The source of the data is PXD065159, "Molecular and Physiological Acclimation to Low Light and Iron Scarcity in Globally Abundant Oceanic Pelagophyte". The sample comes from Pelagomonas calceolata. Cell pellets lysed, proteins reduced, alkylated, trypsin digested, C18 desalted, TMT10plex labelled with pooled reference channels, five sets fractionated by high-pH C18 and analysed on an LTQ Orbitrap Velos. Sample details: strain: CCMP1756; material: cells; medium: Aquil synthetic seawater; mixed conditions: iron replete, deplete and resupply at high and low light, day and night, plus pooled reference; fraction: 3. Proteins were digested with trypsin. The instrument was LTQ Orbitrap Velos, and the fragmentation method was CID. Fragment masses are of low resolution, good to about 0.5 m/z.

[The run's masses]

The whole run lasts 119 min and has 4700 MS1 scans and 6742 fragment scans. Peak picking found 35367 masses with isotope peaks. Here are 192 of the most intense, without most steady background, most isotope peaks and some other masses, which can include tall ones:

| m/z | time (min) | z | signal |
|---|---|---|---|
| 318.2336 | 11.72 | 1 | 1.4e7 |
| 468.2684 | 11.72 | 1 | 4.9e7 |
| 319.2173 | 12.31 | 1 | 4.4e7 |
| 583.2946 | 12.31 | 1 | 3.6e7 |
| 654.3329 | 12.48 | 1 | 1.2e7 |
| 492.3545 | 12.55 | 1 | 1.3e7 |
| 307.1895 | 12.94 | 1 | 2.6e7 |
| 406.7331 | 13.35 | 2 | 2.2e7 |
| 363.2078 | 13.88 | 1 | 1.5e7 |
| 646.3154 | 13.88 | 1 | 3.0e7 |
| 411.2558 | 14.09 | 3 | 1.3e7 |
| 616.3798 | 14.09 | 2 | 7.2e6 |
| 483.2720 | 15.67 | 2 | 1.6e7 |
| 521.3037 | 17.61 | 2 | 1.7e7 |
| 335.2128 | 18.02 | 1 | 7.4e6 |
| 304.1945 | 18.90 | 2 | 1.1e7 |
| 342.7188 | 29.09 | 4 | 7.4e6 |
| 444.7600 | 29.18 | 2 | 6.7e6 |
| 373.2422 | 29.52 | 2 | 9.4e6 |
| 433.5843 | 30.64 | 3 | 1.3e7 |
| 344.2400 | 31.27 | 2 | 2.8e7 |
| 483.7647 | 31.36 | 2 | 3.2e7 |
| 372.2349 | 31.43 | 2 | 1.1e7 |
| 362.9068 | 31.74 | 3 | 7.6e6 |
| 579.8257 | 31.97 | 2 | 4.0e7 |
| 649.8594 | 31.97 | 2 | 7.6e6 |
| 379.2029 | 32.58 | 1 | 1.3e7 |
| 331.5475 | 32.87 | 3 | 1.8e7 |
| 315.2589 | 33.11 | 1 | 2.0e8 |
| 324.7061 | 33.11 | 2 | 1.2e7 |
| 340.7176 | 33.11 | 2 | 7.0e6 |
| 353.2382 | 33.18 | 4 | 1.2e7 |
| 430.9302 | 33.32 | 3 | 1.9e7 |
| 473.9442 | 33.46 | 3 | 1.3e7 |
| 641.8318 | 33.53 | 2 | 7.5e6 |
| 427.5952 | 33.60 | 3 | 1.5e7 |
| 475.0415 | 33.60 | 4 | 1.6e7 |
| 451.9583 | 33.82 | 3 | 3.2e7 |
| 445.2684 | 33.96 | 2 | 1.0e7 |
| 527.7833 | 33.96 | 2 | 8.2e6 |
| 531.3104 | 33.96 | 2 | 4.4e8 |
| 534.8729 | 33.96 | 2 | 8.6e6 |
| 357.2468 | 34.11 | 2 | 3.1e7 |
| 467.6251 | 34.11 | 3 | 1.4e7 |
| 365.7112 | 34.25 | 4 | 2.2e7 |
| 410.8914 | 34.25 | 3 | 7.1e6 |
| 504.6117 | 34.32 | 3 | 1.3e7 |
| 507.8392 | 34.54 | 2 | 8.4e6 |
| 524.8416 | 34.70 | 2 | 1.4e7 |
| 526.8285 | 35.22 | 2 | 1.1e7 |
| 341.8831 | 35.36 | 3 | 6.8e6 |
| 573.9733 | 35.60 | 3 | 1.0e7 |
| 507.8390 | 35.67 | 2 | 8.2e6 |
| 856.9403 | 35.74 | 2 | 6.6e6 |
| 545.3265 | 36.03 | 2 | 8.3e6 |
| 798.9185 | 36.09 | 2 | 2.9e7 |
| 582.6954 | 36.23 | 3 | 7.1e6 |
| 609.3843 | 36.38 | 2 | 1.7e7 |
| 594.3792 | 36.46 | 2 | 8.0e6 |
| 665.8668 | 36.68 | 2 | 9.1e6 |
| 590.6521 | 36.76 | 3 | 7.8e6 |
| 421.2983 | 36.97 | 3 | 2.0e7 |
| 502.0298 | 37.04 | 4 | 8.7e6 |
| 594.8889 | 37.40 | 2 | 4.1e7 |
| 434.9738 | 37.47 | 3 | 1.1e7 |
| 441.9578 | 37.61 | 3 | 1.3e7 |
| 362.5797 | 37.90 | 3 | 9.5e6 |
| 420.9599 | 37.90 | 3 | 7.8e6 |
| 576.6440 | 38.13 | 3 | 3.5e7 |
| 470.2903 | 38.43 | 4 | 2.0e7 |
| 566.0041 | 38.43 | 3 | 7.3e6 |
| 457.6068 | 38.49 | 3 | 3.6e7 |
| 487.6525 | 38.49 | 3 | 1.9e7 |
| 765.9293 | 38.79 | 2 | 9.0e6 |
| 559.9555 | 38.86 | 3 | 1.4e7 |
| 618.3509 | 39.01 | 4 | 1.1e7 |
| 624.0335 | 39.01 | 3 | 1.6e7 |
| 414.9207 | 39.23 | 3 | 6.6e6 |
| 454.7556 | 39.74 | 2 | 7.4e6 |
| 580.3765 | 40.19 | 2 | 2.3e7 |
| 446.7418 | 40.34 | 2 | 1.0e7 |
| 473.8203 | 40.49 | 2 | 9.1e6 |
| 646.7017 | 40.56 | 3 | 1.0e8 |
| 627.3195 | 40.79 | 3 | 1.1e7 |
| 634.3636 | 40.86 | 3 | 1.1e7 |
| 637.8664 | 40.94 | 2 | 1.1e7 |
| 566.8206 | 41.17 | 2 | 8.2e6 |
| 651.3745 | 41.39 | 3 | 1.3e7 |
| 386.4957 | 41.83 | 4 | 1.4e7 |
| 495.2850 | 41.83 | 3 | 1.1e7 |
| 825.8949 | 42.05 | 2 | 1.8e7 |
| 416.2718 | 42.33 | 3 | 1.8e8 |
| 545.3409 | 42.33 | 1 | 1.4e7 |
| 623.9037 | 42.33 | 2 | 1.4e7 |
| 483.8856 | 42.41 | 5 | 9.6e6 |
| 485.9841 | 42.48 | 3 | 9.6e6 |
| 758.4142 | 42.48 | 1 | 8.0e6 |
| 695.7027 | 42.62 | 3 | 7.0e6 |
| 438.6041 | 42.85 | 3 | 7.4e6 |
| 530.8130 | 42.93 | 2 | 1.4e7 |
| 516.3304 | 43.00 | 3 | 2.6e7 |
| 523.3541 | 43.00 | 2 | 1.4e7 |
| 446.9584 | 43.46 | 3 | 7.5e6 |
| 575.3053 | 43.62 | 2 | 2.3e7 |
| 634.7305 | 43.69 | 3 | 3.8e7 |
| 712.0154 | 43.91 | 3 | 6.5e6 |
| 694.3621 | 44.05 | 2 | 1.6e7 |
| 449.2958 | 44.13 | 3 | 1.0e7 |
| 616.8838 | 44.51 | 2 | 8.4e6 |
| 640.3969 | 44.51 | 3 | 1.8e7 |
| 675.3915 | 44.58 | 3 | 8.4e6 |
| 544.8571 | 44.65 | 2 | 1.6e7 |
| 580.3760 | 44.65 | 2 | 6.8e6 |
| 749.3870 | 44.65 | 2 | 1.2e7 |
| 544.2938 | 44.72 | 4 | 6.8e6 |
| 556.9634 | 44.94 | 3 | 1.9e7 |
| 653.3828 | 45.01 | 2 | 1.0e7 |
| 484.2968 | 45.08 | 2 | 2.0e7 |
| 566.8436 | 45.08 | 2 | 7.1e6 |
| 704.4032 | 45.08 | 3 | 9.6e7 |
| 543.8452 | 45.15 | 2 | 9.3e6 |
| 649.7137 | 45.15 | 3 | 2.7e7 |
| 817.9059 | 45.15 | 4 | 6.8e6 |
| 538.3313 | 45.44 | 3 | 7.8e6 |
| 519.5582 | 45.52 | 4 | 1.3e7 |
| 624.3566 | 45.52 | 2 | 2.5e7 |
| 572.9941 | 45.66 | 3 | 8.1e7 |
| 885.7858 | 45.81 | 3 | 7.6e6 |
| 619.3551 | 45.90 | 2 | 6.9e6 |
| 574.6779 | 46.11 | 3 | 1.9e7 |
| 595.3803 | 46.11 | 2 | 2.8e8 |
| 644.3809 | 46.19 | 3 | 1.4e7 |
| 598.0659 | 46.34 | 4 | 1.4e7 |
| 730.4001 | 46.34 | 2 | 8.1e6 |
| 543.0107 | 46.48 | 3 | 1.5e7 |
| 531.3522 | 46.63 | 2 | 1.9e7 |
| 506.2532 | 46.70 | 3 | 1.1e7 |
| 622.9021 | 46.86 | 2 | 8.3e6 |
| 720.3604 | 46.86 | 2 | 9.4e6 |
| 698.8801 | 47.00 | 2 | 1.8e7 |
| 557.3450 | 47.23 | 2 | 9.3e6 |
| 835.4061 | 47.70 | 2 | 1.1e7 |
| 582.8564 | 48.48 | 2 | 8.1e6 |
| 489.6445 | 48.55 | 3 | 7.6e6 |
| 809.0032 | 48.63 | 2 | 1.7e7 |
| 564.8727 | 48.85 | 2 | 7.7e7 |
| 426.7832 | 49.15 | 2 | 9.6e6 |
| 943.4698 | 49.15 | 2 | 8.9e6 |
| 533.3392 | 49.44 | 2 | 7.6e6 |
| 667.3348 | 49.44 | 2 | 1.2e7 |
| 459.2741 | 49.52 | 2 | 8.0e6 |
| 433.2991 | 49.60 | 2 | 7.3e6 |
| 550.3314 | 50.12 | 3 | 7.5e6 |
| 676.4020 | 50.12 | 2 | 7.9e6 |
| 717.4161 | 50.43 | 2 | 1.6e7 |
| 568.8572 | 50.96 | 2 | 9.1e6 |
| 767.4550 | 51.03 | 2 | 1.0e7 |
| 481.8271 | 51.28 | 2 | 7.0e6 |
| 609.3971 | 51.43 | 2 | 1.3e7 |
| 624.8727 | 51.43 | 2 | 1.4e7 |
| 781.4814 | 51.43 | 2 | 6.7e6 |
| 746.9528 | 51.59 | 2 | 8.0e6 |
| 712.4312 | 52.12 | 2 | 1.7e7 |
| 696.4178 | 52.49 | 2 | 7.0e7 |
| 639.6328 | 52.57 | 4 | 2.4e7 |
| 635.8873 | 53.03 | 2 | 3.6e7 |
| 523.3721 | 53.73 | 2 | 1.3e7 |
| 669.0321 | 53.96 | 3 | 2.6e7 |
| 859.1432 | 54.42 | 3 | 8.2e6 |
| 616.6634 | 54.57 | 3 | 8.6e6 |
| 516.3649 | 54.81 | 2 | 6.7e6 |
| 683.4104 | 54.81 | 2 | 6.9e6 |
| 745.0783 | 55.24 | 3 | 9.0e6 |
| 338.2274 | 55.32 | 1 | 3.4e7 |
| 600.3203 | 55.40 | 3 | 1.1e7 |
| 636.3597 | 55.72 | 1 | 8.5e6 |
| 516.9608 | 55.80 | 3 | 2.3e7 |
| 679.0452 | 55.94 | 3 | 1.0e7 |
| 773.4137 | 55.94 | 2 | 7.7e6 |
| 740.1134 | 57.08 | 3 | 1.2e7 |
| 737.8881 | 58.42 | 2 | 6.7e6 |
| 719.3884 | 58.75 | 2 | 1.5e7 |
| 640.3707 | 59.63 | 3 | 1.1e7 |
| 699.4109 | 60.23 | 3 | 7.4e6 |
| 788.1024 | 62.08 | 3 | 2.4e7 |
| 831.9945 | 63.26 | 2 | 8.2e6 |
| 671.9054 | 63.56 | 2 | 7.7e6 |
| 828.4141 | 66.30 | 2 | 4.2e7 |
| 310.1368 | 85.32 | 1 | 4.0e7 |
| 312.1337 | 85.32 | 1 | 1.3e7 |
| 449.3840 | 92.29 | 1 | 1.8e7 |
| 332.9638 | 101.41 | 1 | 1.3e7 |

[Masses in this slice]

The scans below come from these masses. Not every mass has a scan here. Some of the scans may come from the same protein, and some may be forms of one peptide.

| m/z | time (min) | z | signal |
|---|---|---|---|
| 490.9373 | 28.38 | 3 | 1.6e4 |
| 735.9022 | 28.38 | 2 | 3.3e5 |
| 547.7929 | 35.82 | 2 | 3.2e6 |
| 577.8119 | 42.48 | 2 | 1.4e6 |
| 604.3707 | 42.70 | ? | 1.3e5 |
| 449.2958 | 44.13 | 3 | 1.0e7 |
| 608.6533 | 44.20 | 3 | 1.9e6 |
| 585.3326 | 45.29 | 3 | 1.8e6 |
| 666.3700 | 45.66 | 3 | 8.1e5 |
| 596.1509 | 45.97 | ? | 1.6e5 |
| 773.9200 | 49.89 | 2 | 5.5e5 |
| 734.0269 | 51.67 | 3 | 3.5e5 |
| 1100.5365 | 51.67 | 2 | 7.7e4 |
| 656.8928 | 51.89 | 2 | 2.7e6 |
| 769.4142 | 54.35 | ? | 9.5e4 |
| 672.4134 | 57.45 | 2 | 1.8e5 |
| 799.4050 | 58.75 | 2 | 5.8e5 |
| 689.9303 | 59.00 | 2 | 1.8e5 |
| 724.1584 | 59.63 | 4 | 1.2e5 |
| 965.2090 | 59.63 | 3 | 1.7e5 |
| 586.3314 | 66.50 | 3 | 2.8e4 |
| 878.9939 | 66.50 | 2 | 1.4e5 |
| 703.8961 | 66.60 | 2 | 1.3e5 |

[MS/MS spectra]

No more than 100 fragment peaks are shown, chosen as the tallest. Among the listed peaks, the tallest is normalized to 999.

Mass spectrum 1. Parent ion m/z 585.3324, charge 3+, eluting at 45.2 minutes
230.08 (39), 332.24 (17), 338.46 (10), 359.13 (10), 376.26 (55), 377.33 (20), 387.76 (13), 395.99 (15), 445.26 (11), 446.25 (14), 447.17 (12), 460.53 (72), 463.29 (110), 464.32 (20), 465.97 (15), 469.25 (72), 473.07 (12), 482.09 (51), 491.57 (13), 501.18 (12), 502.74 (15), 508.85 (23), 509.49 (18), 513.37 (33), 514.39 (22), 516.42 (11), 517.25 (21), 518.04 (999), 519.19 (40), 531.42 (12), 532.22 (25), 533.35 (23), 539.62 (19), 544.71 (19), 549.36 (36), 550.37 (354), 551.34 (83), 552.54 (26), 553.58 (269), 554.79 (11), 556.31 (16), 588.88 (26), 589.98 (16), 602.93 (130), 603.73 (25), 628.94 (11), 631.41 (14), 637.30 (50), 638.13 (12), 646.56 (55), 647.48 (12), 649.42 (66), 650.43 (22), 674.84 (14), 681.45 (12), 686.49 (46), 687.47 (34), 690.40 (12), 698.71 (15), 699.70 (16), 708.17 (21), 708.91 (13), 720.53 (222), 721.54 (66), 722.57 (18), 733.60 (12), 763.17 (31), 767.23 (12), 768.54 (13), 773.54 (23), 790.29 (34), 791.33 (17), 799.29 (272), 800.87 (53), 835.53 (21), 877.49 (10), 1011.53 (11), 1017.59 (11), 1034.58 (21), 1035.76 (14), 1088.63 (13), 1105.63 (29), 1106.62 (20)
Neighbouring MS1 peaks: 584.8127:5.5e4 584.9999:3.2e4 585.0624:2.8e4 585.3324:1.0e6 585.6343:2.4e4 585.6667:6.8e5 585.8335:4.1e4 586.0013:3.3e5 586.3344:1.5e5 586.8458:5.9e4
Proposed peptide: (+229.16)-FRGLSEDAVSSK(+229.16)
How sure: 0.99
Protein: Acetyl-CoA carboxylase (PCAL00307_LOCUS13123, A0A7S4E955)
What each peak is: 376.26 y1, 463.29 y2, 464.32 y2 13C, 518.04 b7^2+, 550.37 y3, 551.34 y3 13C, 553.58 b8^2+, 602.93 b9^2+, 637.30 b10-H2O^2+, 646.56 b10^2+, 649.42 y4, 650.43 y4 13C, 686.49 b4-NH3, 720.53 y5, 721.54 y5 13C, 773.54 b5-NH3, 835.53 y6, 1034.58 b7, 1035.76 b7 13C, 1105.63 b8, 1106.62 b8 13C

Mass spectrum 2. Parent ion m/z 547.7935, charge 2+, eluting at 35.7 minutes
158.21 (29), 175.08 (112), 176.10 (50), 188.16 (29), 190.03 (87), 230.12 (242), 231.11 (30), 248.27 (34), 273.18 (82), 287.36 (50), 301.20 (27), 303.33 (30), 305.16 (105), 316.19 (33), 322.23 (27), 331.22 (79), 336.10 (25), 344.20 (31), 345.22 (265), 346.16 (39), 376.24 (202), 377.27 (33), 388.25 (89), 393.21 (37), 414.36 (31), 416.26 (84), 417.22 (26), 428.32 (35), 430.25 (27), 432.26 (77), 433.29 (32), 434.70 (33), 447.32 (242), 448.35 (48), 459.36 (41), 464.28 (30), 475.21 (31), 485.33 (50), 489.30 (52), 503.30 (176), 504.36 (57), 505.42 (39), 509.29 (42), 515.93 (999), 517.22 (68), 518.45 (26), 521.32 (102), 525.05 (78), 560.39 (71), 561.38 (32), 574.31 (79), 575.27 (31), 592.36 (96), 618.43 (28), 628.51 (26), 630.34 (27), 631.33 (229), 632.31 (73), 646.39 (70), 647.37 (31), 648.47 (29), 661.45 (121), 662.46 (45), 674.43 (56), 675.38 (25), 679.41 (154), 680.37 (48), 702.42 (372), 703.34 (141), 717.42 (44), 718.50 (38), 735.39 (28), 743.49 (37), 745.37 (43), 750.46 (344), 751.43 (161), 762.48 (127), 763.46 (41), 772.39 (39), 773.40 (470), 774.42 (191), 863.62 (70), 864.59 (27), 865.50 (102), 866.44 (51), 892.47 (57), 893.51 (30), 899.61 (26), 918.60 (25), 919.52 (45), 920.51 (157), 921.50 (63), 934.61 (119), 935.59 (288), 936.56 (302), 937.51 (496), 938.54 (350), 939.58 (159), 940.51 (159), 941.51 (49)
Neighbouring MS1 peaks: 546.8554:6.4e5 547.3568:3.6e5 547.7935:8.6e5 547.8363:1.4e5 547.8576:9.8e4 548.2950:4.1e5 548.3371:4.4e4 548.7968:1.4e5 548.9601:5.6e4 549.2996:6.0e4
Proposed peptide: (+229.16)-DASAGAAFR
How sure: 0.99
Protein: Clathrin heavy chain (PECAL_2P25400, A0A8J2SD23)
What each peak is: 175.08 y1, 305.16 y2-NH3, 322.23 y2, 345.22 b1, 388.25 a2, 393.21 y3, 416.26 b2, 417.22 b2 13C, 447.32 y4-NH3, 448.35 y4-NH3 13C, 464.28 y4, 475.21 a3, 485.33 b3-H2O, 503.30 b3, 521.32 y5, 574.31 b4, 592.36 y6, 631.33 b5, 632.31 b5 13C, 661.45 y7-H2O, 679.41 y7, 680.37 y7 13C, 702.42 b6, 703.34 b6 13C, 750.46 y8, 751.43 y8 13C, 773.40 b7, 774.42 b7 13C, 920.51 b8, 921.50 b8 13C

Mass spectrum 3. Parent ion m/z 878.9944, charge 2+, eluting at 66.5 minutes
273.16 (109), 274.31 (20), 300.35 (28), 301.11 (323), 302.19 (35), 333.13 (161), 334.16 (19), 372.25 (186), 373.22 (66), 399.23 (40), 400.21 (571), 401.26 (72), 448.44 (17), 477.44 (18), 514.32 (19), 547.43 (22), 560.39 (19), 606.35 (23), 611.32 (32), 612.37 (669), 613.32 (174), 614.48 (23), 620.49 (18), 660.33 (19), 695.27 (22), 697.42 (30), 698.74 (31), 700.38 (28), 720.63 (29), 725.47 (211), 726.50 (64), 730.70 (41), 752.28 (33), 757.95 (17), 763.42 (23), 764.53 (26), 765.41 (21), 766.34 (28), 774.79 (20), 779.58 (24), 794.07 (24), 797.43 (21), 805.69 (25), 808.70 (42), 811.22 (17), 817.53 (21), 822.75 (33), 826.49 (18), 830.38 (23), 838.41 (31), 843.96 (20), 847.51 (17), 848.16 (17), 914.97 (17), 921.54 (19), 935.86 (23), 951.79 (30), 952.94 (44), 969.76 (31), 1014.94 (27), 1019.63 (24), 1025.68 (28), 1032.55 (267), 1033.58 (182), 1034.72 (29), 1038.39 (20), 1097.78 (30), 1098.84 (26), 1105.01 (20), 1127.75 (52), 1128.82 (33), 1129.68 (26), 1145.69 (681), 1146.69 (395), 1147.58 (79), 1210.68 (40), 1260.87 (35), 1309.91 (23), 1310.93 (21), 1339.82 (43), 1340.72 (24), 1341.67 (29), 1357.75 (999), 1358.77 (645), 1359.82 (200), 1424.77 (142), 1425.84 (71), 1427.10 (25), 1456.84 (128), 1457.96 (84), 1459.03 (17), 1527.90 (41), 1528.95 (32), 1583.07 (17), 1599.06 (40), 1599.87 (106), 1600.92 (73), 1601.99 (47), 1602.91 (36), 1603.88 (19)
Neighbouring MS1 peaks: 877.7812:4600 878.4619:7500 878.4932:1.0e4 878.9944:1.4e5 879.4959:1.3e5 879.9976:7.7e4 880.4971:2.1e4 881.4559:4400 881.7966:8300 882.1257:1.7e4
Proposed peptide: (+229.16)-AVPDLPFQIVDASR
How sure: 0.99
Protein: aspartate--tRNA ligase (PECAL_2P17270, A0A8J2WHJ6)
What each peak is: 273.16 a1, 301.11 b1, 333.13 y3, 372.25 a2, 400.21 b2, 401.26 b2 13C, 547.43 y5, 612.37 b4, 613.32 b4 13C, 660.33 y6, 697.42 a5, 725.47 b5, 726.50 b5 13C, 1032.55 y9, 1033.58 y9 13C, 1145.69 y10, 1146.69 y10 13C, 1210.68 b9, 1309.91 b10, 1310.93 b10 13C, 1357.75 y12, 1358.77 y12 13C, 1424.77 b11, 1425.84 b11 13C, 1456.84 y13, 1457.96 y13 13C

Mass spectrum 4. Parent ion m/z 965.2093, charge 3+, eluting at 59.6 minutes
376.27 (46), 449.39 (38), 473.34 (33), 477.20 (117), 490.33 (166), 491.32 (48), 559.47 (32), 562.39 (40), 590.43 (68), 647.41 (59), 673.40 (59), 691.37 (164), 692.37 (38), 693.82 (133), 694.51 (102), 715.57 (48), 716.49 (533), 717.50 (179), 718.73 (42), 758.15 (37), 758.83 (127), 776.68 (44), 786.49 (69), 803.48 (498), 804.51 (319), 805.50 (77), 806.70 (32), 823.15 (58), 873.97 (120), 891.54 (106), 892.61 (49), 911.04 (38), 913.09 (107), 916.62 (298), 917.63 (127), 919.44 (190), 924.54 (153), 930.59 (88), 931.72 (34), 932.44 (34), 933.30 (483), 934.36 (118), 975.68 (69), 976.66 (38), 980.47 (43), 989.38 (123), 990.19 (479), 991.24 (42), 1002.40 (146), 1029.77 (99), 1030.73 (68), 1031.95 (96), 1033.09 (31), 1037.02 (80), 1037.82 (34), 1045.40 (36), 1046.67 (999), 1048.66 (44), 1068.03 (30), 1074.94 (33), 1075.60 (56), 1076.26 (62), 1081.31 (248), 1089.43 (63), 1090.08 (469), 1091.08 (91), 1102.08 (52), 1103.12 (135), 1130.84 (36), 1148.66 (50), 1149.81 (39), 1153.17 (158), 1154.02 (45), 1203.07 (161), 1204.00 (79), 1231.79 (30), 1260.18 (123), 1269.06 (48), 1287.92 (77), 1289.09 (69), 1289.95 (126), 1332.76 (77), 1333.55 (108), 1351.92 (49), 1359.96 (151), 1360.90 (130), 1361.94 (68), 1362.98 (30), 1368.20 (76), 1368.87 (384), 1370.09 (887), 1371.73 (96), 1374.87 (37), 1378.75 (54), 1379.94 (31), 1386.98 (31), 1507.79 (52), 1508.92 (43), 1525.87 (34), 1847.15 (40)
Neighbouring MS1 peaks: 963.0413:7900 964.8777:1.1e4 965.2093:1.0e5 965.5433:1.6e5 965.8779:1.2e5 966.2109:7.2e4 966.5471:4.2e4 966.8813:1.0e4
Proposed peptide: (+229.16)-SC(+57.02)LTLSGVTTEEK(+229.16)LLSPENK(+229.16)
How sure: 0.99
Protein: Phosphoglycolate phosphatase (PCAL00307_LOCUS7324, A0A7S4E5V2)
What each peak is: 376.27 y1, 473.34 y2-NH3, 477.20 b2, 490.33 y2, 491.32 y2 13C, 562.39 a3, 590.43 b3, 673.40 b4-H2O, 691.37 b4, 692.37 b4 13C, 716.49 y4, 717.50 y4 13C, 758.83 y9^2+, 803.48 y5, 823.15 y10^2+, 873.97 y11^2+, 891.54 b6, 892.61 b6 13C, 916.62 y6, 917.63 y6 13C, 930.59 b7-H2O, 931.72 b7-H2O 13C, 933.30 b13^2+, 989.38 b14^2+, 1002.40 y14^2+, 1029.77 y7, 1030.73 y7 13C, 1090.08 b16^2+, 1102.08 y16^2+, 1148.66 b9, 1149.81 b9 13C, 1203.07 b18^2+, 1260.18 b19^2+, 1368.87 y8-H2O, 1378.75 b11, 1379.94 b11 13C, 1386.98 y8, 1507.79 b12, 1508.92 b12 13C, 1847.15 y12

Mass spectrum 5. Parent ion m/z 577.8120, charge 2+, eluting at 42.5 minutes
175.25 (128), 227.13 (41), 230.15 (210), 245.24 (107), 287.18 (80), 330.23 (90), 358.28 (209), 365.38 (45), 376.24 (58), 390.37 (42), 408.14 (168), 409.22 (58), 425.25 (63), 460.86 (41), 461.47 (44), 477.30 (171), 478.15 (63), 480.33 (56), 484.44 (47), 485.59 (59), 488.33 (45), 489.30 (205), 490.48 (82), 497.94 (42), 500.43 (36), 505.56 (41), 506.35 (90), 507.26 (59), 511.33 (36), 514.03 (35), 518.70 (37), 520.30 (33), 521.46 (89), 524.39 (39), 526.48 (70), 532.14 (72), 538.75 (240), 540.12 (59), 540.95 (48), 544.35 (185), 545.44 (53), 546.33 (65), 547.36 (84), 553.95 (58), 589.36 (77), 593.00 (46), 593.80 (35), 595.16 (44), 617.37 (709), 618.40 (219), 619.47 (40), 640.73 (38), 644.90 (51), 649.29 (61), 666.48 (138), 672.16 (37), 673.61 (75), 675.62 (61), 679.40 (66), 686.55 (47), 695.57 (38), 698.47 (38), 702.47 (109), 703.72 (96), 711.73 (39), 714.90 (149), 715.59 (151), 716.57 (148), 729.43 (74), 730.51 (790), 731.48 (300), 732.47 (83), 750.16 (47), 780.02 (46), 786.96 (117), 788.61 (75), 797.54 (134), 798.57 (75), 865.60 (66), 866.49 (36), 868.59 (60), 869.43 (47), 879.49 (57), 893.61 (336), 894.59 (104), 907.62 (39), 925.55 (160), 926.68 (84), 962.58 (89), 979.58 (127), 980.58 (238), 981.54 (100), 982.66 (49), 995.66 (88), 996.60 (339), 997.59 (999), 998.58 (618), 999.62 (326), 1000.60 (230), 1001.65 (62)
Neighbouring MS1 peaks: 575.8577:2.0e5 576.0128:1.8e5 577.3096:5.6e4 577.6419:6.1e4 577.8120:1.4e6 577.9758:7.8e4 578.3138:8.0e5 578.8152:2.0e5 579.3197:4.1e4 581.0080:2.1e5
Proposed peptide: (+229.16)-GAMQLYSR
How sure: 0.99
Protein: Clathrin heavy chain (PECAL_2P25400, A0A8J2SD23)
What each peak is: 175.25 y1, 245.24 y2-NH3, 287.18 b1, 358.28 b2, 425.25 y3, 461.47 a3, 489.30 b3, 490.48 b3 13C, 617.37 b4, 618.40 b4 13C, 666.48 y5, 702.47 a5, 730.51 b5, 731.48 b5 13C, 797.54 y6, 798.57 y6 13C, 865.60 a6, 868.59 y7, 893.61 b6, 894.59 b6 13C, 962.58 b7-H2O, 980.58 b7, 981.54 b7 13C

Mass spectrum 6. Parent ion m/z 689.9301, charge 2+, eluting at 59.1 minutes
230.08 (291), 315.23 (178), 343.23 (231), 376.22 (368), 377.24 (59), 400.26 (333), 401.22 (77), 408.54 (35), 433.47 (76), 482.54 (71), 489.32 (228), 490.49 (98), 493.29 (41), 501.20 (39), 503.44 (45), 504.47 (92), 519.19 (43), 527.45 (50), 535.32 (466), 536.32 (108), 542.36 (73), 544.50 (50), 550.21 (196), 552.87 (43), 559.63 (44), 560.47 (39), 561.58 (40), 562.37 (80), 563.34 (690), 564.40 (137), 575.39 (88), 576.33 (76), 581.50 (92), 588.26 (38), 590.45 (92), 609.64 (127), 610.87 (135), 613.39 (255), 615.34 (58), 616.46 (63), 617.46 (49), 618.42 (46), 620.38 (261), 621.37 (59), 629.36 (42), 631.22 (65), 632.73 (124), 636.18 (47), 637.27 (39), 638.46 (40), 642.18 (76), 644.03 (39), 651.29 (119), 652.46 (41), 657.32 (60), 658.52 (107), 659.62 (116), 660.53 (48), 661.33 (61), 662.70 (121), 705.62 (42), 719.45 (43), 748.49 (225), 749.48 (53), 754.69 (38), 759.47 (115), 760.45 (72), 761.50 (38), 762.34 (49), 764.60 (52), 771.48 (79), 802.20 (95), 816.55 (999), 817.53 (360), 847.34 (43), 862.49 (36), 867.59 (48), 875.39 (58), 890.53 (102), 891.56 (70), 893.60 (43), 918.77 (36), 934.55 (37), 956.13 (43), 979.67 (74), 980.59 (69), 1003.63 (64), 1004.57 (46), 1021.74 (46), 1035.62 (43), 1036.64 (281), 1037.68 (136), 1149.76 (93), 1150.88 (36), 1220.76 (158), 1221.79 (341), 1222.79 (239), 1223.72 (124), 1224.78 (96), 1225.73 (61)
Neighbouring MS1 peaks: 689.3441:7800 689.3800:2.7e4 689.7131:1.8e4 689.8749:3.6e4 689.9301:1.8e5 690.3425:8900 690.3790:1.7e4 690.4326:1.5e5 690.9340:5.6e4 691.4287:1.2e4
Proposed peptide: (+229.16)-IGYPVMLK(+229.16)
How sure: 0.99
Protein: Acetyl-CoA carboxylase (PCAL00307_LOCUS13123, A0A7S4E955)
What each peak is: 315.23 a1, 343.23 b1, 376.22 y1, 377.24 y1 13C, 400.26 b2, 401.22 b2 13C, 489.32 y2, 490.49 y2 13C, 535.32 a3, 563.34 b3, 564.40 b3 13C, 620.38 y3, 621.37 y3 13C, 719.45 y4, 759.47 b5, 760.45 b5 13C, 816.55 y5, 817.53 y5 13C, 862.49 a6, 890.53 b6, 891.56 b6 13C, 1003.63 b7, 1004.57 b7 13C, 1036.64 y7, 1037.68 y7 13C

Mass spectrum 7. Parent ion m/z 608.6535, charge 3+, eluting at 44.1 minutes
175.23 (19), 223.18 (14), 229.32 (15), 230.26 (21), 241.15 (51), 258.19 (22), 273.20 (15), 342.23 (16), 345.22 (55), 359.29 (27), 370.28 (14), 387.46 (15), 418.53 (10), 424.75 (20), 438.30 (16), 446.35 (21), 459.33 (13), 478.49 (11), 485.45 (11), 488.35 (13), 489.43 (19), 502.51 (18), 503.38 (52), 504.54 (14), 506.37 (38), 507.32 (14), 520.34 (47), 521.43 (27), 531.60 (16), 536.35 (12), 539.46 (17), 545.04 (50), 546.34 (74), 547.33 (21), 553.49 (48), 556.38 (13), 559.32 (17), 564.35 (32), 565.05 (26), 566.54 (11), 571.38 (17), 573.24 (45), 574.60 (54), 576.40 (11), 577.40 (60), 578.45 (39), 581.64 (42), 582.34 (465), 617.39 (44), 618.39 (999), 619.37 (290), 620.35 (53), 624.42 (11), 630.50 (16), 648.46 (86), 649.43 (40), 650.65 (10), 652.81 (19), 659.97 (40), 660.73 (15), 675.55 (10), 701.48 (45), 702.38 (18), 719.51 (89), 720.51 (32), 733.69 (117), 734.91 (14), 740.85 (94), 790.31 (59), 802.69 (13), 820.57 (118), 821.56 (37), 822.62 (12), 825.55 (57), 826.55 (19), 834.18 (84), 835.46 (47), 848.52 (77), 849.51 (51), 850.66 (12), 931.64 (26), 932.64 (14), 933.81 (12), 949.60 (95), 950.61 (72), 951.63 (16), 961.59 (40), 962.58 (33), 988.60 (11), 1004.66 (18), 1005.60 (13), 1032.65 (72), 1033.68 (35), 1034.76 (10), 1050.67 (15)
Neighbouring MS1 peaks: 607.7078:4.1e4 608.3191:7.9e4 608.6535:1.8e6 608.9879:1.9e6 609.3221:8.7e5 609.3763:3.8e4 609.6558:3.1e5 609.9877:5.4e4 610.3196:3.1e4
Proposed peptide: (+229.16)-DTGDTRETAAAFIAR
How sure: 0.99
Protein: UDP-glucose 6-dehydrogenase (PCAL00307_LOCUS2929, A0A7S3ZM88)
What each peak is: 345.22 b1, 359.29 y3, 446.35 b2, 503.38 b3, 504.54 b3 13C, 506.37 y4, 507.32 y4 13C, 577.40 y5, 618.39 b4, 619.37 b4 13C, 648.46 y6, 649.43 y6 13C, 659.97 b11^2+, 719.51 y7 or b5, 733.69 b12^2+, 740.85 y14^2+, 820.57 y8, 821.56 y8 13C, 825.55 b14^2+, 949.60 y9, 950.61 y9 13C

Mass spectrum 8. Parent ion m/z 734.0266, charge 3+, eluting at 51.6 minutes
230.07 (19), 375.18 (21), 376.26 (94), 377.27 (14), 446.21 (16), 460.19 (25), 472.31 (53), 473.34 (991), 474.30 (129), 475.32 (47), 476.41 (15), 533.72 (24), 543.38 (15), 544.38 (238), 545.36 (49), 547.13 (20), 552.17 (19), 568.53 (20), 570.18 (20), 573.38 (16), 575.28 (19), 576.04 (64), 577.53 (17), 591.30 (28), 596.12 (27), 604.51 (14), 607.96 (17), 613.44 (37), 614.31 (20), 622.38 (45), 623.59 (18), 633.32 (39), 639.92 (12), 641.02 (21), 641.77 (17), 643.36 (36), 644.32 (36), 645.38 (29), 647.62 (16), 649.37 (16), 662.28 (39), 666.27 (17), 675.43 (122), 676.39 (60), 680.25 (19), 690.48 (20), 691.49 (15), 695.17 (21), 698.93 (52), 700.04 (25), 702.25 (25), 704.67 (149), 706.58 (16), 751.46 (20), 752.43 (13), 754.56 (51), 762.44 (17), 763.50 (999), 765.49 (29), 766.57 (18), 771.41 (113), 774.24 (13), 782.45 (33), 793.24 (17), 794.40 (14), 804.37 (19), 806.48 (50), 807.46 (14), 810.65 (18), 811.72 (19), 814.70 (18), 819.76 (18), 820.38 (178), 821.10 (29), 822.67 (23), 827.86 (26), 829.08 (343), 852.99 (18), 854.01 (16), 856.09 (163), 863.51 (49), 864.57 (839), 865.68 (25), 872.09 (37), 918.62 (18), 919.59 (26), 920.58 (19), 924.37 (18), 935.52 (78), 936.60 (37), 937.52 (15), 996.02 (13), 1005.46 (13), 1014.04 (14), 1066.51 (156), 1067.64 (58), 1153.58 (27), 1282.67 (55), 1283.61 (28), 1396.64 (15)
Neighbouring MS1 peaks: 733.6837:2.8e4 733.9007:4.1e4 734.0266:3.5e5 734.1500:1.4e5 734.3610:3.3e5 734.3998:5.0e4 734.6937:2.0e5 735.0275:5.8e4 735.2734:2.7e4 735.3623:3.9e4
Proposed peptide: (+229.16)-LNGEYEMSENEMAPK(+229.16)
How sure: 0.99
Protein: Uncharacterized protein (PCAL00307_LOCUS8312, A0A7S3ZSW6)
What each peak is: 376.26 y1, 377.27 y1 13C, 473.34 y2, 474.30 y2 13C, 533.72 b7^2+, 544.38 y3, 545.36 y3 13C, 643.36 b4, 675.43 y4, 676.39 y4 13C, 698.93 b10^2+, 763.50 b11^2+, 806.48 b5, 807.46 b5 13C, 829.08 b12^2+, 863.51 y13-H2O^2+, 864.57 b13^2+, 935.52 b6, 936.60 b6 13C, 1066.51 b7, 1067.64 b7 13C, 1153.58 b8, 1282.67 b9, 1283.61 b9 13C

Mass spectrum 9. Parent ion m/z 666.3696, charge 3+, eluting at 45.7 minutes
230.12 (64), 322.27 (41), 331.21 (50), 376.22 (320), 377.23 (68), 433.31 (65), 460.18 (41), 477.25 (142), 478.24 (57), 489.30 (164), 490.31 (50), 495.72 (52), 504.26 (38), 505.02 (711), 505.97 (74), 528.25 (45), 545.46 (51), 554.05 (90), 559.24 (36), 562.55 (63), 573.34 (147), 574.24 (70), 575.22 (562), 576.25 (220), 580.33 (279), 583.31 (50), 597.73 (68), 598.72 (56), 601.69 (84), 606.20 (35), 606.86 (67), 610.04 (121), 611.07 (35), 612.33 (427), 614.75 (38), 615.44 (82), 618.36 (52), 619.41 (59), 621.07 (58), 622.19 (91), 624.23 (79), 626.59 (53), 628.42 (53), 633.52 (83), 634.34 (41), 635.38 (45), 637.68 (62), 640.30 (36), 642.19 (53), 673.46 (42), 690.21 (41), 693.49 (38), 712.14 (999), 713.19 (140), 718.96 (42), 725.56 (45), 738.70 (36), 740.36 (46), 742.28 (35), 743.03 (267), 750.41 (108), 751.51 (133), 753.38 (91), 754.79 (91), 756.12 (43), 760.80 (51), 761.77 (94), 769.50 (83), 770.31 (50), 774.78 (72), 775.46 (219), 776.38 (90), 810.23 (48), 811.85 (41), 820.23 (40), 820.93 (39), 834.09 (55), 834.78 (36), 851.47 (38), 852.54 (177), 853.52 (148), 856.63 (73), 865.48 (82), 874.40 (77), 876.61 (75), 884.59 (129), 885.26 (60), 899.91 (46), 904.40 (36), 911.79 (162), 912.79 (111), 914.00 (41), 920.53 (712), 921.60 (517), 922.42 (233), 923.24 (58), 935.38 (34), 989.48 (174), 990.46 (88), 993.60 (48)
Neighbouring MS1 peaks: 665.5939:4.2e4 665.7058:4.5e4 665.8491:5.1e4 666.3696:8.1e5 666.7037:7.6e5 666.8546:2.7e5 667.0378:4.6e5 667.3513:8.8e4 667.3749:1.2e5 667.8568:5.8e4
Proposed peptide: (+229.16)-TEDAEVDRTVYLK(+229.16)
How sure: 0.99
Protein: RRM domain-containing protein (PECAL_4P18190, A0A8J2X4N6)
What each peak is: 331.21 b1, 376.22 y1, 377.23 y1 13C, 460.18 b2, 489.30 y2, 490.31 y2 13C, 505.02 y6^2+, 573.34 b8^2+, 575.22 b3, 576.25 b3 13C, 612.33 y8^2+, 712.14 y10^2+, 751.51 y4, 754.79 b11^2+, 769.50 y11^2+, 775.46 b5, 776.38 b5 13C, 852.54 y5, 874.40 b6, 989.48 b7, 990.46 b7 13C

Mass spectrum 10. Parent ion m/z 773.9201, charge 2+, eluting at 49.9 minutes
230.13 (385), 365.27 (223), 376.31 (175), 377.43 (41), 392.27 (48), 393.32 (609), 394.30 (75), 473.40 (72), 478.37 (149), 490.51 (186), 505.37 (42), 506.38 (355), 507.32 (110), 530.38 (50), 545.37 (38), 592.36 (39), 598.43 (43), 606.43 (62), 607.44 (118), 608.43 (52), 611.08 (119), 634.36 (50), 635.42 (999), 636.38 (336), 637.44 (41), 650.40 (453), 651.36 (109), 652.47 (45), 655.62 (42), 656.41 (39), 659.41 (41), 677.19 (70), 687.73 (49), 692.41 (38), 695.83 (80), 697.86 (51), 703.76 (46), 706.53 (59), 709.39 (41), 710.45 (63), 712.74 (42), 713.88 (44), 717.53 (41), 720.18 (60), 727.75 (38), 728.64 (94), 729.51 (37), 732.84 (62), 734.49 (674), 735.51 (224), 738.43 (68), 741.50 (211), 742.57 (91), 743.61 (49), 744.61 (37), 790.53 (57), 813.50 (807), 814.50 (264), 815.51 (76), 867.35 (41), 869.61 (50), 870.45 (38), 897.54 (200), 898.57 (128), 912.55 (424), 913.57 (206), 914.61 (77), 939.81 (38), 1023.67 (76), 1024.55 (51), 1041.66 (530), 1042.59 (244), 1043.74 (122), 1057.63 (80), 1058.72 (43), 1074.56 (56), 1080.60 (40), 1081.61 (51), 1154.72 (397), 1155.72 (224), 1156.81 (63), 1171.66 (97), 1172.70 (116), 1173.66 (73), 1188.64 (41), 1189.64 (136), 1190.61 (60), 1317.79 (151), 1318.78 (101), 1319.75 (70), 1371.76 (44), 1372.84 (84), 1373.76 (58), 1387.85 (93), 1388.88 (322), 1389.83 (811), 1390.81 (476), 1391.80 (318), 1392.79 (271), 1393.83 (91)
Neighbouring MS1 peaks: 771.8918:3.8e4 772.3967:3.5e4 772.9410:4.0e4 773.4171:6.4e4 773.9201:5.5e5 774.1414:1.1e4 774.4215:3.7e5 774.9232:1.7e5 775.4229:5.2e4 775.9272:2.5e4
Proposed peptide: (+229.16)-YIEVYC(+57.02)NK(+229.16)
How sure: 0.99
Protein: Clathrin heavy chain (PECAL_2P25400, A0A8J2SD23)
What each peak is: 365.27 a1, 376.31 y1, 377.43 y1 13C, 393.32 b1, 394.30 b1 13C, 473.40 y2-NH3, 478.37 a2, 490.51 y2, 506.38 b2, 507.32 b2 13C, 607.44 a3, 635.42 b3, 636.38 b3 13C, 650.40 y3, 651.36 y3 13C, 706.53 a4, 734.49 b4, 735.51 b4 13C, 813.50 y4, 814.50 y4 13C, 869.61 a5, 897.54 b5, 898.57 b5 13C, 912.55 y5, 913.57 y5 13C, 1023.67 y6-H2O, 1041.66 y6, 1042.59 y6 13C, 1057.63 b6, 1058.72 b6 13C, 1154.72 y7, 1155.72 y7 13C, 1171.66 b7

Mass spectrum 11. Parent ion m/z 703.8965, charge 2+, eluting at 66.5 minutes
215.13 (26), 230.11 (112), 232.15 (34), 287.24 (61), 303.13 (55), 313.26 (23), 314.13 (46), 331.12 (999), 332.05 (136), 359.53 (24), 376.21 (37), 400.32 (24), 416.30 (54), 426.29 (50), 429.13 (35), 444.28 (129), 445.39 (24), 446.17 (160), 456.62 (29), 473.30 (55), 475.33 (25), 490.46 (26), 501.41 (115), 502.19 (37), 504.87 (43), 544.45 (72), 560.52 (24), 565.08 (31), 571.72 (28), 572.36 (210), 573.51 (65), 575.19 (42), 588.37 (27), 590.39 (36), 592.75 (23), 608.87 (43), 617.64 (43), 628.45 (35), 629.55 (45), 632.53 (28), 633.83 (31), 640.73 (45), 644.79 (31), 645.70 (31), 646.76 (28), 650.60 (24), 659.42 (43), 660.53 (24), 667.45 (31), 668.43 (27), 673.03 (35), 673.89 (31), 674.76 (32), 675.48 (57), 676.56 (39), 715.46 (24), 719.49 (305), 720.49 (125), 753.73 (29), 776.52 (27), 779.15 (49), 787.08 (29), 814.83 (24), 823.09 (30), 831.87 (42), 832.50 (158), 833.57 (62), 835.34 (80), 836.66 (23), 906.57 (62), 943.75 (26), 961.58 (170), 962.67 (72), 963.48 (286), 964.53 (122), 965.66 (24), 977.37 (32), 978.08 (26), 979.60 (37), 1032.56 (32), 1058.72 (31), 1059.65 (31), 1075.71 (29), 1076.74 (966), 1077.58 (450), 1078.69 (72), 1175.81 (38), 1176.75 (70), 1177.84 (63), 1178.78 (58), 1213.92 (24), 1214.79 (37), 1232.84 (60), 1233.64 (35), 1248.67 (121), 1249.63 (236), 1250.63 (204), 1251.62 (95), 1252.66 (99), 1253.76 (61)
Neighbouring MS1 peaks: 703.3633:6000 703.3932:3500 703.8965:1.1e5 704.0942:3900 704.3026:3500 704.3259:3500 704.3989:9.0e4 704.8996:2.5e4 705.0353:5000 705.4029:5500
Proposed peptide: (+229.16)-TLGAFLEDVGR
How sure: 0.99
Protein: Bromo domain-containing protein (PECAL_3P24270, A0A8J2X332)
What each peak is: 215.13 y2-NH3, 232.15 y2, 303.13 a1, 314.13 y3-NH3, 331.12 y3 or b1, 416.30 a2, 426.29 b2-H2O, 444.28 b2, 445.39 b2 13C, 446.17 y4, 501.41 b3, 544.45 a4, 572.36 b4, 573.51 b4 13C, 575.19 y5, 719.49 b5, 720.49 b5 13C, 832.50 b6, 833.57 b6 13C, 835.34 y7, 906.57 y8, 961.58 b7, 962.67 b7 13C, 963.48 y9, 964.53 y9 13C, 1076.74 y10, 1077.58 y10 13C

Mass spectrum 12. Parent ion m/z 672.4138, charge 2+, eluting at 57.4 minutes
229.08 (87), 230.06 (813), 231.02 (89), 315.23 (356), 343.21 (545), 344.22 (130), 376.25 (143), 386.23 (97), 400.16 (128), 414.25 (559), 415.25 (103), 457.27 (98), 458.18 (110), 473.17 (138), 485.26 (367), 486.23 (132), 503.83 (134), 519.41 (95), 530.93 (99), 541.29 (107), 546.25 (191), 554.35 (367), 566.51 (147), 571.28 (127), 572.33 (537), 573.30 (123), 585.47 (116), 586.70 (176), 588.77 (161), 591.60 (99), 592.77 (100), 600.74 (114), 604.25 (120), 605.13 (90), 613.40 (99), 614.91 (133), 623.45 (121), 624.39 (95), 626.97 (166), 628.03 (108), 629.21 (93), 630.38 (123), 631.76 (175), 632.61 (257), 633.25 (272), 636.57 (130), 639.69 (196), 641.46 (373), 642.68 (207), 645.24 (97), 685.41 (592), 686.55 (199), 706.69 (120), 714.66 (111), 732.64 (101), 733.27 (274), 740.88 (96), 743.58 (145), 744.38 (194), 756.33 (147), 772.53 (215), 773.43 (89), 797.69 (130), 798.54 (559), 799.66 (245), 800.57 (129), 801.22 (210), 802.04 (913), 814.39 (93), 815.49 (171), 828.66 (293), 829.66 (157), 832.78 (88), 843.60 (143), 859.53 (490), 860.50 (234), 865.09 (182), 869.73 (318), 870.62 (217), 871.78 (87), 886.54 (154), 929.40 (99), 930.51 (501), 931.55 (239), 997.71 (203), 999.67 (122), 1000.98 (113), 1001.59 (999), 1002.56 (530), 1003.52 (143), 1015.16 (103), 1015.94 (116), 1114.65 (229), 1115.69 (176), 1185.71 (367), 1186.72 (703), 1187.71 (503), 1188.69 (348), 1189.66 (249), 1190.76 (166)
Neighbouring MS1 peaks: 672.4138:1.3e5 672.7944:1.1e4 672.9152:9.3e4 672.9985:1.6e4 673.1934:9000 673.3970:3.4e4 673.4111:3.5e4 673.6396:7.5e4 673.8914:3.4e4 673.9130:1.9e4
Proposed peptide: (+229.16)-IAASILAQTAR
How sure: 0.98
Protein: Acetyl-CoA carboxylase (PCAL00307_LOCUS13123, A0A7S4E955)
What each peak is: 229.08 y2-NH3, 315.23 a1, 343.21 b1, 386.23 a2, 414.25 b2, 415.25 b2 13C, 457.27 a3 or y4-H2O, 458.18 y4-NH3, 485.26 b3, 486.23 b3 13C, 546.25 y5, 554.35 b4-H2O, 572.33 b4, 573.30 b4 13C, 685.41 b5, 686.55 b5 13C, 772.53 y7, 773.43 y7 13C, 798.54 b6, 799.66 b6 13C, 859.53 y8, 860.50 y8 13C, 930.51 y9, 931.55 y9 13C, 1001.59 y10, 1002.56 y10 13C

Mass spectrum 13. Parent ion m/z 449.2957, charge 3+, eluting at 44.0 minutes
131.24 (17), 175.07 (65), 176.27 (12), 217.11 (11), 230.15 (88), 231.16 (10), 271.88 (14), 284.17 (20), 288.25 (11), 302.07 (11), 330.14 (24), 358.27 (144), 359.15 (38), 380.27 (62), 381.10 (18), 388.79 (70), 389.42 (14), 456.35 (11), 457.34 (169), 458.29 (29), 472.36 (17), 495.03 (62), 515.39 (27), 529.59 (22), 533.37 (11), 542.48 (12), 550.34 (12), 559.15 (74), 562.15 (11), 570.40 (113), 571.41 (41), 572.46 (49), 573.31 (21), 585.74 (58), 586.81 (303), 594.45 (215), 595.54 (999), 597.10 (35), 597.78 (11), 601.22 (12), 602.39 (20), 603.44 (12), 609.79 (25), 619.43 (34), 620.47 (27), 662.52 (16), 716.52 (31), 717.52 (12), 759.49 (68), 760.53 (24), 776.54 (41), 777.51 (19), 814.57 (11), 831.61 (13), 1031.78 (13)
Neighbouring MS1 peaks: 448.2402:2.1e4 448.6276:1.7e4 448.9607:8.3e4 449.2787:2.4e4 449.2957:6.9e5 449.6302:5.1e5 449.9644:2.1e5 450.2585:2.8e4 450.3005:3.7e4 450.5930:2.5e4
Proposed peptide: (+229.16)-QVIPFK(+229.16)R
How sure: 0.70
Lower-ranked matches: another sequence or form (0.30)
Protein: Large ribosomal subunit protein eL14 domain-containing protein (PECAL_4P05390, A0A8J2SUJ1), if the peptide is right
What each peak is: 175.07 y1, 358.27 b1, 359.15 b1 13C, 388.79 y4^2+, 457.34 b2, 458.29 b2 13C, 495.03 y6^2+, 515.39 y2-NH3, 570.40 b3, 571.41 b3 13C, 586.81 b6^2+, 759.49 y4-NH3, 760.53 y4-NH3 13C, 776.54 y4, 777.51 y4 13C, 814.57 b5

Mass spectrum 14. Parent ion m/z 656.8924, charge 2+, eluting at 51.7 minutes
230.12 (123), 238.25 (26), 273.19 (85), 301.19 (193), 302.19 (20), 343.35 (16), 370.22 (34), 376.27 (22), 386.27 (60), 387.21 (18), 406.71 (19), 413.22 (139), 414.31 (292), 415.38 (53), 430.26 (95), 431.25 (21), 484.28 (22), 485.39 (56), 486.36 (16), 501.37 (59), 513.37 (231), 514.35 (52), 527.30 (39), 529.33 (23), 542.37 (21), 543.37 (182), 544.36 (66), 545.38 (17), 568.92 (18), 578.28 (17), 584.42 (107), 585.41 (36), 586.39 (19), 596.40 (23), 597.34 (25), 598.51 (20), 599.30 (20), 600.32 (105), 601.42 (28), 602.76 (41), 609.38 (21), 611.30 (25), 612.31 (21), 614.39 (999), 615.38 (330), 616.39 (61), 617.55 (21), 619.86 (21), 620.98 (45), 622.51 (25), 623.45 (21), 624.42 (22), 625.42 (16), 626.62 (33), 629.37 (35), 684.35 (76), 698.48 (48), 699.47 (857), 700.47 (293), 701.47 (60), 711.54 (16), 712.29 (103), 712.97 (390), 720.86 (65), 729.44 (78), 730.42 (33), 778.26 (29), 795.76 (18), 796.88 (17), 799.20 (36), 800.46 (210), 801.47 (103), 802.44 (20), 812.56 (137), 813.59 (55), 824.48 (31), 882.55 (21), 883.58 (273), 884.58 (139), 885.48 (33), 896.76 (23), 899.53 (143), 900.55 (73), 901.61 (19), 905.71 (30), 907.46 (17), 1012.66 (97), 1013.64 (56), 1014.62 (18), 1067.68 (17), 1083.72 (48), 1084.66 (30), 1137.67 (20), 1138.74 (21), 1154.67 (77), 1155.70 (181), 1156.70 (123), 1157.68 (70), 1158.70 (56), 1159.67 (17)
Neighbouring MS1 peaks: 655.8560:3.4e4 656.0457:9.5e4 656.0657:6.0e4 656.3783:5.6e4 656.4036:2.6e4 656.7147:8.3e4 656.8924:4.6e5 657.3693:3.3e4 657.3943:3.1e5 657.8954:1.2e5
Proposed peptide: (+229.16)-ALVADLAPSAR
How sure: 0.99
Protein: Acetyl-CoA carboxylase (PCAL00307_LOCUS13123, A0A7S4E955)
What each peak is: 273.19 a1, 301.19 b1, 386.27 a2, 413.22 y4-NH3, 414.31 b2, 415.38 b2 13C, 430.26 y4, 431.25 y4 13C, 484.28 y5-NH3, 485.39 a3, 501.37 y5, 513.37 b3, 514.35 b3 13C, 584.42 b4, 585.41 b4 13C, 596.40 y6-H2O, 597.34 y6-NH3, 614.39 y6, 615.38 y6 13C, 699.47 b5, 700.47 b5 13C, 729.44 y7, 730.42 y7 13C, 800.46 y8, 801.47 y8 13C, 812.56 b6, 813.59 b6 13C, 882.55 y9-NH3, 883.58 b7, 884.58 b7 13C, 899.53 y9, 900.55 y9 13C, 1012.66 y10, 1013.64 y10 13C, 1067.68 b9, 1138.74 b10

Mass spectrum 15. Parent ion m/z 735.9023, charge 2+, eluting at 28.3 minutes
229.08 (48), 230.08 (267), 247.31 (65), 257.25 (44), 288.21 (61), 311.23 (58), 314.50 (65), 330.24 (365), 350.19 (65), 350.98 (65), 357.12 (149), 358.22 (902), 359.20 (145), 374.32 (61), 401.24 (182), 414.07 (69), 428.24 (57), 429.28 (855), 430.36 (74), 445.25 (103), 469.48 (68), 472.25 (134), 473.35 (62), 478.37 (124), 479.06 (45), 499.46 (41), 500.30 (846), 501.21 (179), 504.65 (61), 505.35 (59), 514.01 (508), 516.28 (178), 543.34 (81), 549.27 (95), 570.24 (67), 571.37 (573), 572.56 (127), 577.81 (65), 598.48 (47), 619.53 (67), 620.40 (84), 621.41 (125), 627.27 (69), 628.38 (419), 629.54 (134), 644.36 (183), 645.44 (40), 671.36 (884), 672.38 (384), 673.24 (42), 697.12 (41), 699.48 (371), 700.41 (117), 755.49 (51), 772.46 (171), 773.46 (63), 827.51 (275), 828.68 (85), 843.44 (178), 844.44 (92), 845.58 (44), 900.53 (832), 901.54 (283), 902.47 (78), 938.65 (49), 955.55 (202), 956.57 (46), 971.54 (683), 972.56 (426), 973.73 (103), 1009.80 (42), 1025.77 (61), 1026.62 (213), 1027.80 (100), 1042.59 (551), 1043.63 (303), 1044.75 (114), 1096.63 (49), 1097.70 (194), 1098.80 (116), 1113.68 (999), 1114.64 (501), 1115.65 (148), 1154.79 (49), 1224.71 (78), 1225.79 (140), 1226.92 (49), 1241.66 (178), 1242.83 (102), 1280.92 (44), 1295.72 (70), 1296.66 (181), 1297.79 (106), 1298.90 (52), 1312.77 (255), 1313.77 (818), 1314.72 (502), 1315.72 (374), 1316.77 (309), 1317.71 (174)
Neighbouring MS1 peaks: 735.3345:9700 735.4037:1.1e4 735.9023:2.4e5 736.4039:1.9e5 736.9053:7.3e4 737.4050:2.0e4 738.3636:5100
Proposed peptide: (+229.16)-QAAAGAQQAAGAAR
How sure: 0.99
Protein: Uncharacterized protein (PECAL_1P23440, A0A8J2S8R4)
What each peak is: 229.08 y2-NH3, 330.24 a1, 358.22 b1, 359.20 b1 13C, 374.32 y4, 401.24 a2, 428.24 y5-NH3, 429.28 b2, 430.36 b2 13C, 445.25 y5, 472.25 a3, 500.30 b3, 501.21 b3 13C, 516.28 y6, 543.34 a4, 571.37 b4, 572.56 b4 13C, 627.27 y7-NH3, 628.38 b5, 629.54 b5 13C, 644.36 y7, 645.44 y7 13C, 699.48 b6, 700.41 b6 13C, 755.49 y8-NH3, 772.46 y8, 773.46 y8 13C, 827.51 b7, 828.68 b7 13C, 843.44 y9, 844.44 y9 13C, 900.53 y10, 901.54 y10 13C, 938.65 b8-NH3, 955.55 b8, 956.57 b8 13C, 971.54 y11, 972.56 y11 13C, 1026.62 b9, 1027.80 b9 13C, 1042.59 y12, 1043.63 y12 13C, 1096.63 y13-NH3, 1097.70 b10, 1098.80 b10 13C, 1113.68 y13, 1114.64 y13 13C, 1154.79 b11, 1225.79 b12, 1226.92 b12 13C, 1296.66 b13, 1297.79 b13 13C

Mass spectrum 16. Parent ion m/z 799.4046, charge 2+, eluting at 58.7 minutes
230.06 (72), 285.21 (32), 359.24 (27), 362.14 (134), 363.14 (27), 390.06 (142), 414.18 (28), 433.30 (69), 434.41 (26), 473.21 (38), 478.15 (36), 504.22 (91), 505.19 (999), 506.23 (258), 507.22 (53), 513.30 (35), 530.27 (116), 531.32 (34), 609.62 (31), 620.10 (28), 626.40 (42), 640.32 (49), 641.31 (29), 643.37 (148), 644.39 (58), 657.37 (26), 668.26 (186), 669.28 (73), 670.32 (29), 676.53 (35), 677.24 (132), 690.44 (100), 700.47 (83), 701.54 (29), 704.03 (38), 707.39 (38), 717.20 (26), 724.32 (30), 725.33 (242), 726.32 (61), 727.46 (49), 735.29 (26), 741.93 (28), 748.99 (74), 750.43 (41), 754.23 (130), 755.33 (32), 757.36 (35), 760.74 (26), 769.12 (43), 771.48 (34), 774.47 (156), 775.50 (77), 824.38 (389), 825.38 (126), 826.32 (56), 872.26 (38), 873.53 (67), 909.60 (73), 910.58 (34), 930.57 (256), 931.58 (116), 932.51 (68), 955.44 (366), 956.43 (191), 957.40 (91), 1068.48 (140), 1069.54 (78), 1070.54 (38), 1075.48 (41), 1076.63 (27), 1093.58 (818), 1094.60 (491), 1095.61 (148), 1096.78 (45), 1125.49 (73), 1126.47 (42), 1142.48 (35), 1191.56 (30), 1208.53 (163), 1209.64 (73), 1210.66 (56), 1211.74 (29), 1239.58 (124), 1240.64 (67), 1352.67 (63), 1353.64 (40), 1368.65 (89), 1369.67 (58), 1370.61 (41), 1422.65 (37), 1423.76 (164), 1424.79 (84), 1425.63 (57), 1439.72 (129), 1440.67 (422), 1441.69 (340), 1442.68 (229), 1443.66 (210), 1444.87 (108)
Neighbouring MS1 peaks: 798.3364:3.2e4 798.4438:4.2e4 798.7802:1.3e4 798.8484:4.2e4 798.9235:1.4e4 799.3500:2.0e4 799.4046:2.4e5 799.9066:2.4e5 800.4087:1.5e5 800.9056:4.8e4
Proposed peptide: (+229.16)-C(+57.02)DYGVMLGNLAR
How sure: 0.99
Protein: Clathrin heavy chain (PECAL_2P25400, A0A8J2SD23)
What each peak is: 359.24 y3, 362.14 a1, 390.06 b1, 473.21 y4, 505.19 b2, 506.23 b2 13C, 513.30 y5-NH3, 530.27 y5, 531.32 y5 13C, 626.40 y6-NH3, 640.32 a3, 643.37 y6, 644.39 y6 13C, 668.26 b3, 669.28 b3 13C, 707.39 b4-H2O, 725.33 b4, 726.32 b4 13C, 757.36 y7-NH3, 774.47 y7, 775.50 y7 13C, 824.38 b5, 825.38 b5 13C, 873.53 y8, 930.57 y9, 931.58 y9 13C, 955.44 b6, 956.43 b6 13C, 1068.48 b7, 1069.54 b7 13C, 1093.58 y10, 1094.60 y10 13C, 1125.49 b8, 1126.47 b8 13C, 1191.56 y11-NH3, 1208.53 y11, 1209.64 y11 13C, 1239.58 b9, 1240.64 b9 13C, 1352.67 b10, 1353.64 b10 13C, 1423.76 b11, 1424.79 b11 13C

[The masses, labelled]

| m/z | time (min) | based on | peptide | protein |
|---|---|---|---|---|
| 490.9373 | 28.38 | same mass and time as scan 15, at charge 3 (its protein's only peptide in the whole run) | (+229.16)-QAAAGAQQAAGAAR | Uncharacterized protein (A0A8J2S8R4) (rests on one peptide) |
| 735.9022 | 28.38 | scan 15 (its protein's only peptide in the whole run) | (+229.16)-QAAAGAQQAAGAAR | Uncharacterized protein (A0A8J2S8R4) (rests on one peptide) |
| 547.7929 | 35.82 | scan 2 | (+229.16)-DASAGAAFR | Clathrin heavy chain (A0A8J2SD23) |
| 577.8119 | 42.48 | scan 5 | (+229.16)-GAMQLYSR | Clathrin heavy chain (A0A8J2SD23) |
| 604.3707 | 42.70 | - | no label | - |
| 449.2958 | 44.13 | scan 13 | (+229.16)-QVIPFK(+229.16)R (uncertain) | Large ribosomal subunit protein eL14 domain-containing protein (A0A8J2SUJ1), if the peptide is right |
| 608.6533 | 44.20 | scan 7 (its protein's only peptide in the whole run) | (+229.16)-DTGDTRETAAAFIAR | UDP-glucose 6-dehydrogenase (A0A7S3ZM88) (rests on one peptide) |
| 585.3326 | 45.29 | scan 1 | (+229.16)-FRGLSEDAVSSK(+229.16) | Acetyl-CoA carboxylase (A0A7S4E955) |
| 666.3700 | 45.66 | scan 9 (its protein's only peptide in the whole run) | (+229.16)-TEDAEVDRTVYLK(+229.16) | RRM domain-containing protein (A0A8J2X4N6) (rests on one peptide) |
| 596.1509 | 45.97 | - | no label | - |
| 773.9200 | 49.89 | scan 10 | (+229.16)-YIEVYC(+57.02)NK(+229.16) | Clathrin heavy chain (A0A8J2SD23) |
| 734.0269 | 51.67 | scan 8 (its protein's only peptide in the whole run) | (+229.16)-LNGEYEMSENEMAPK(+229.16) | Uncharacterized protein (A0A7S3ZSW6) (rests on one peptide) |
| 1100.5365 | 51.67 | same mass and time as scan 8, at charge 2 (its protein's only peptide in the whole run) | (+229.16)-LNGEYEMSENEMAPK(+229.16) | Uncharacterized protein (A0A7S3ZSW6) (rests on one peptide) |
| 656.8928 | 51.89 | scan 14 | (+229.16)-ALVADLAPSAR | Acetyl-CoA carboxylase (A0A7S4E955) |
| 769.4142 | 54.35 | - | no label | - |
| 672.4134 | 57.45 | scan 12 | (+229.16)-IAASILAQTAR | Acetyl-CoA carboxylase (A0A7S4E955) |
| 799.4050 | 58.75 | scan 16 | (+229.16)-C(+57.02)DYGVMLGNLAR | Clathrin heavy chain (A0A8J2SD23) |
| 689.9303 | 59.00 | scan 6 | (+229.16)-IGYPVMLK(+229.16) | Acetyl-CoA carboxylase (A0A7S4E955) |
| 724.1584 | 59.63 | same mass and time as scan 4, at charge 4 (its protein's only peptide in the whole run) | (+229.16)-SC(+57.02)LTLSGVTTEEK(+229.16)LLSPENK(+229.16) | Phosphoglycolate phosphatase (A0A7S4E5V2) (rests on one peptide) |
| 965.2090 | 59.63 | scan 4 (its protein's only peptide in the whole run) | (+229.16)-SC(+57.02)LTLSGVTTEEK(+229.16)LLSPENK(+229.16) | Phosphoglycolate phosphatase (A0A7S4E5V2) (rests on one peptide) |
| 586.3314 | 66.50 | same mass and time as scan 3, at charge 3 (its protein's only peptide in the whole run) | (+229.16)-AVPDLPFQIVDASR | aspartate--tRNA ligase (A0A8J2WHJ6) (rests on one peptide) |
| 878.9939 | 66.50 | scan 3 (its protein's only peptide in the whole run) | (+229.16)-AVPDLPFQIVDASR | aspartate--tRNA ligase (A0A8J2WHJ6) (rests on one peptide) |
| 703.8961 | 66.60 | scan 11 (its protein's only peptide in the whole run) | (+229.16)-TLGAFLEDVGR | Bromo domain-containing protein (A0A8J2X332) (rests on one peptide) |

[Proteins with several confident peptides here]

- Scans 1, 6, 12 and 14: 4 peptides of Acetyl-CoA carboxylase (PCAL00307_LOCUS13123, A0A7S4E955). These scans cover residues 173-183, 230-237, 1722-1733 and 1779-1789 of its 1798 residues.
- Scans 2, 5, 10 and 16: 4 peptides of Clathrin heavy chain (PECAL_2P25400, A0A8J2SD23). These scans cover residues 181-188, 239-247, 516-527 and 806-813 of its 1733 residues.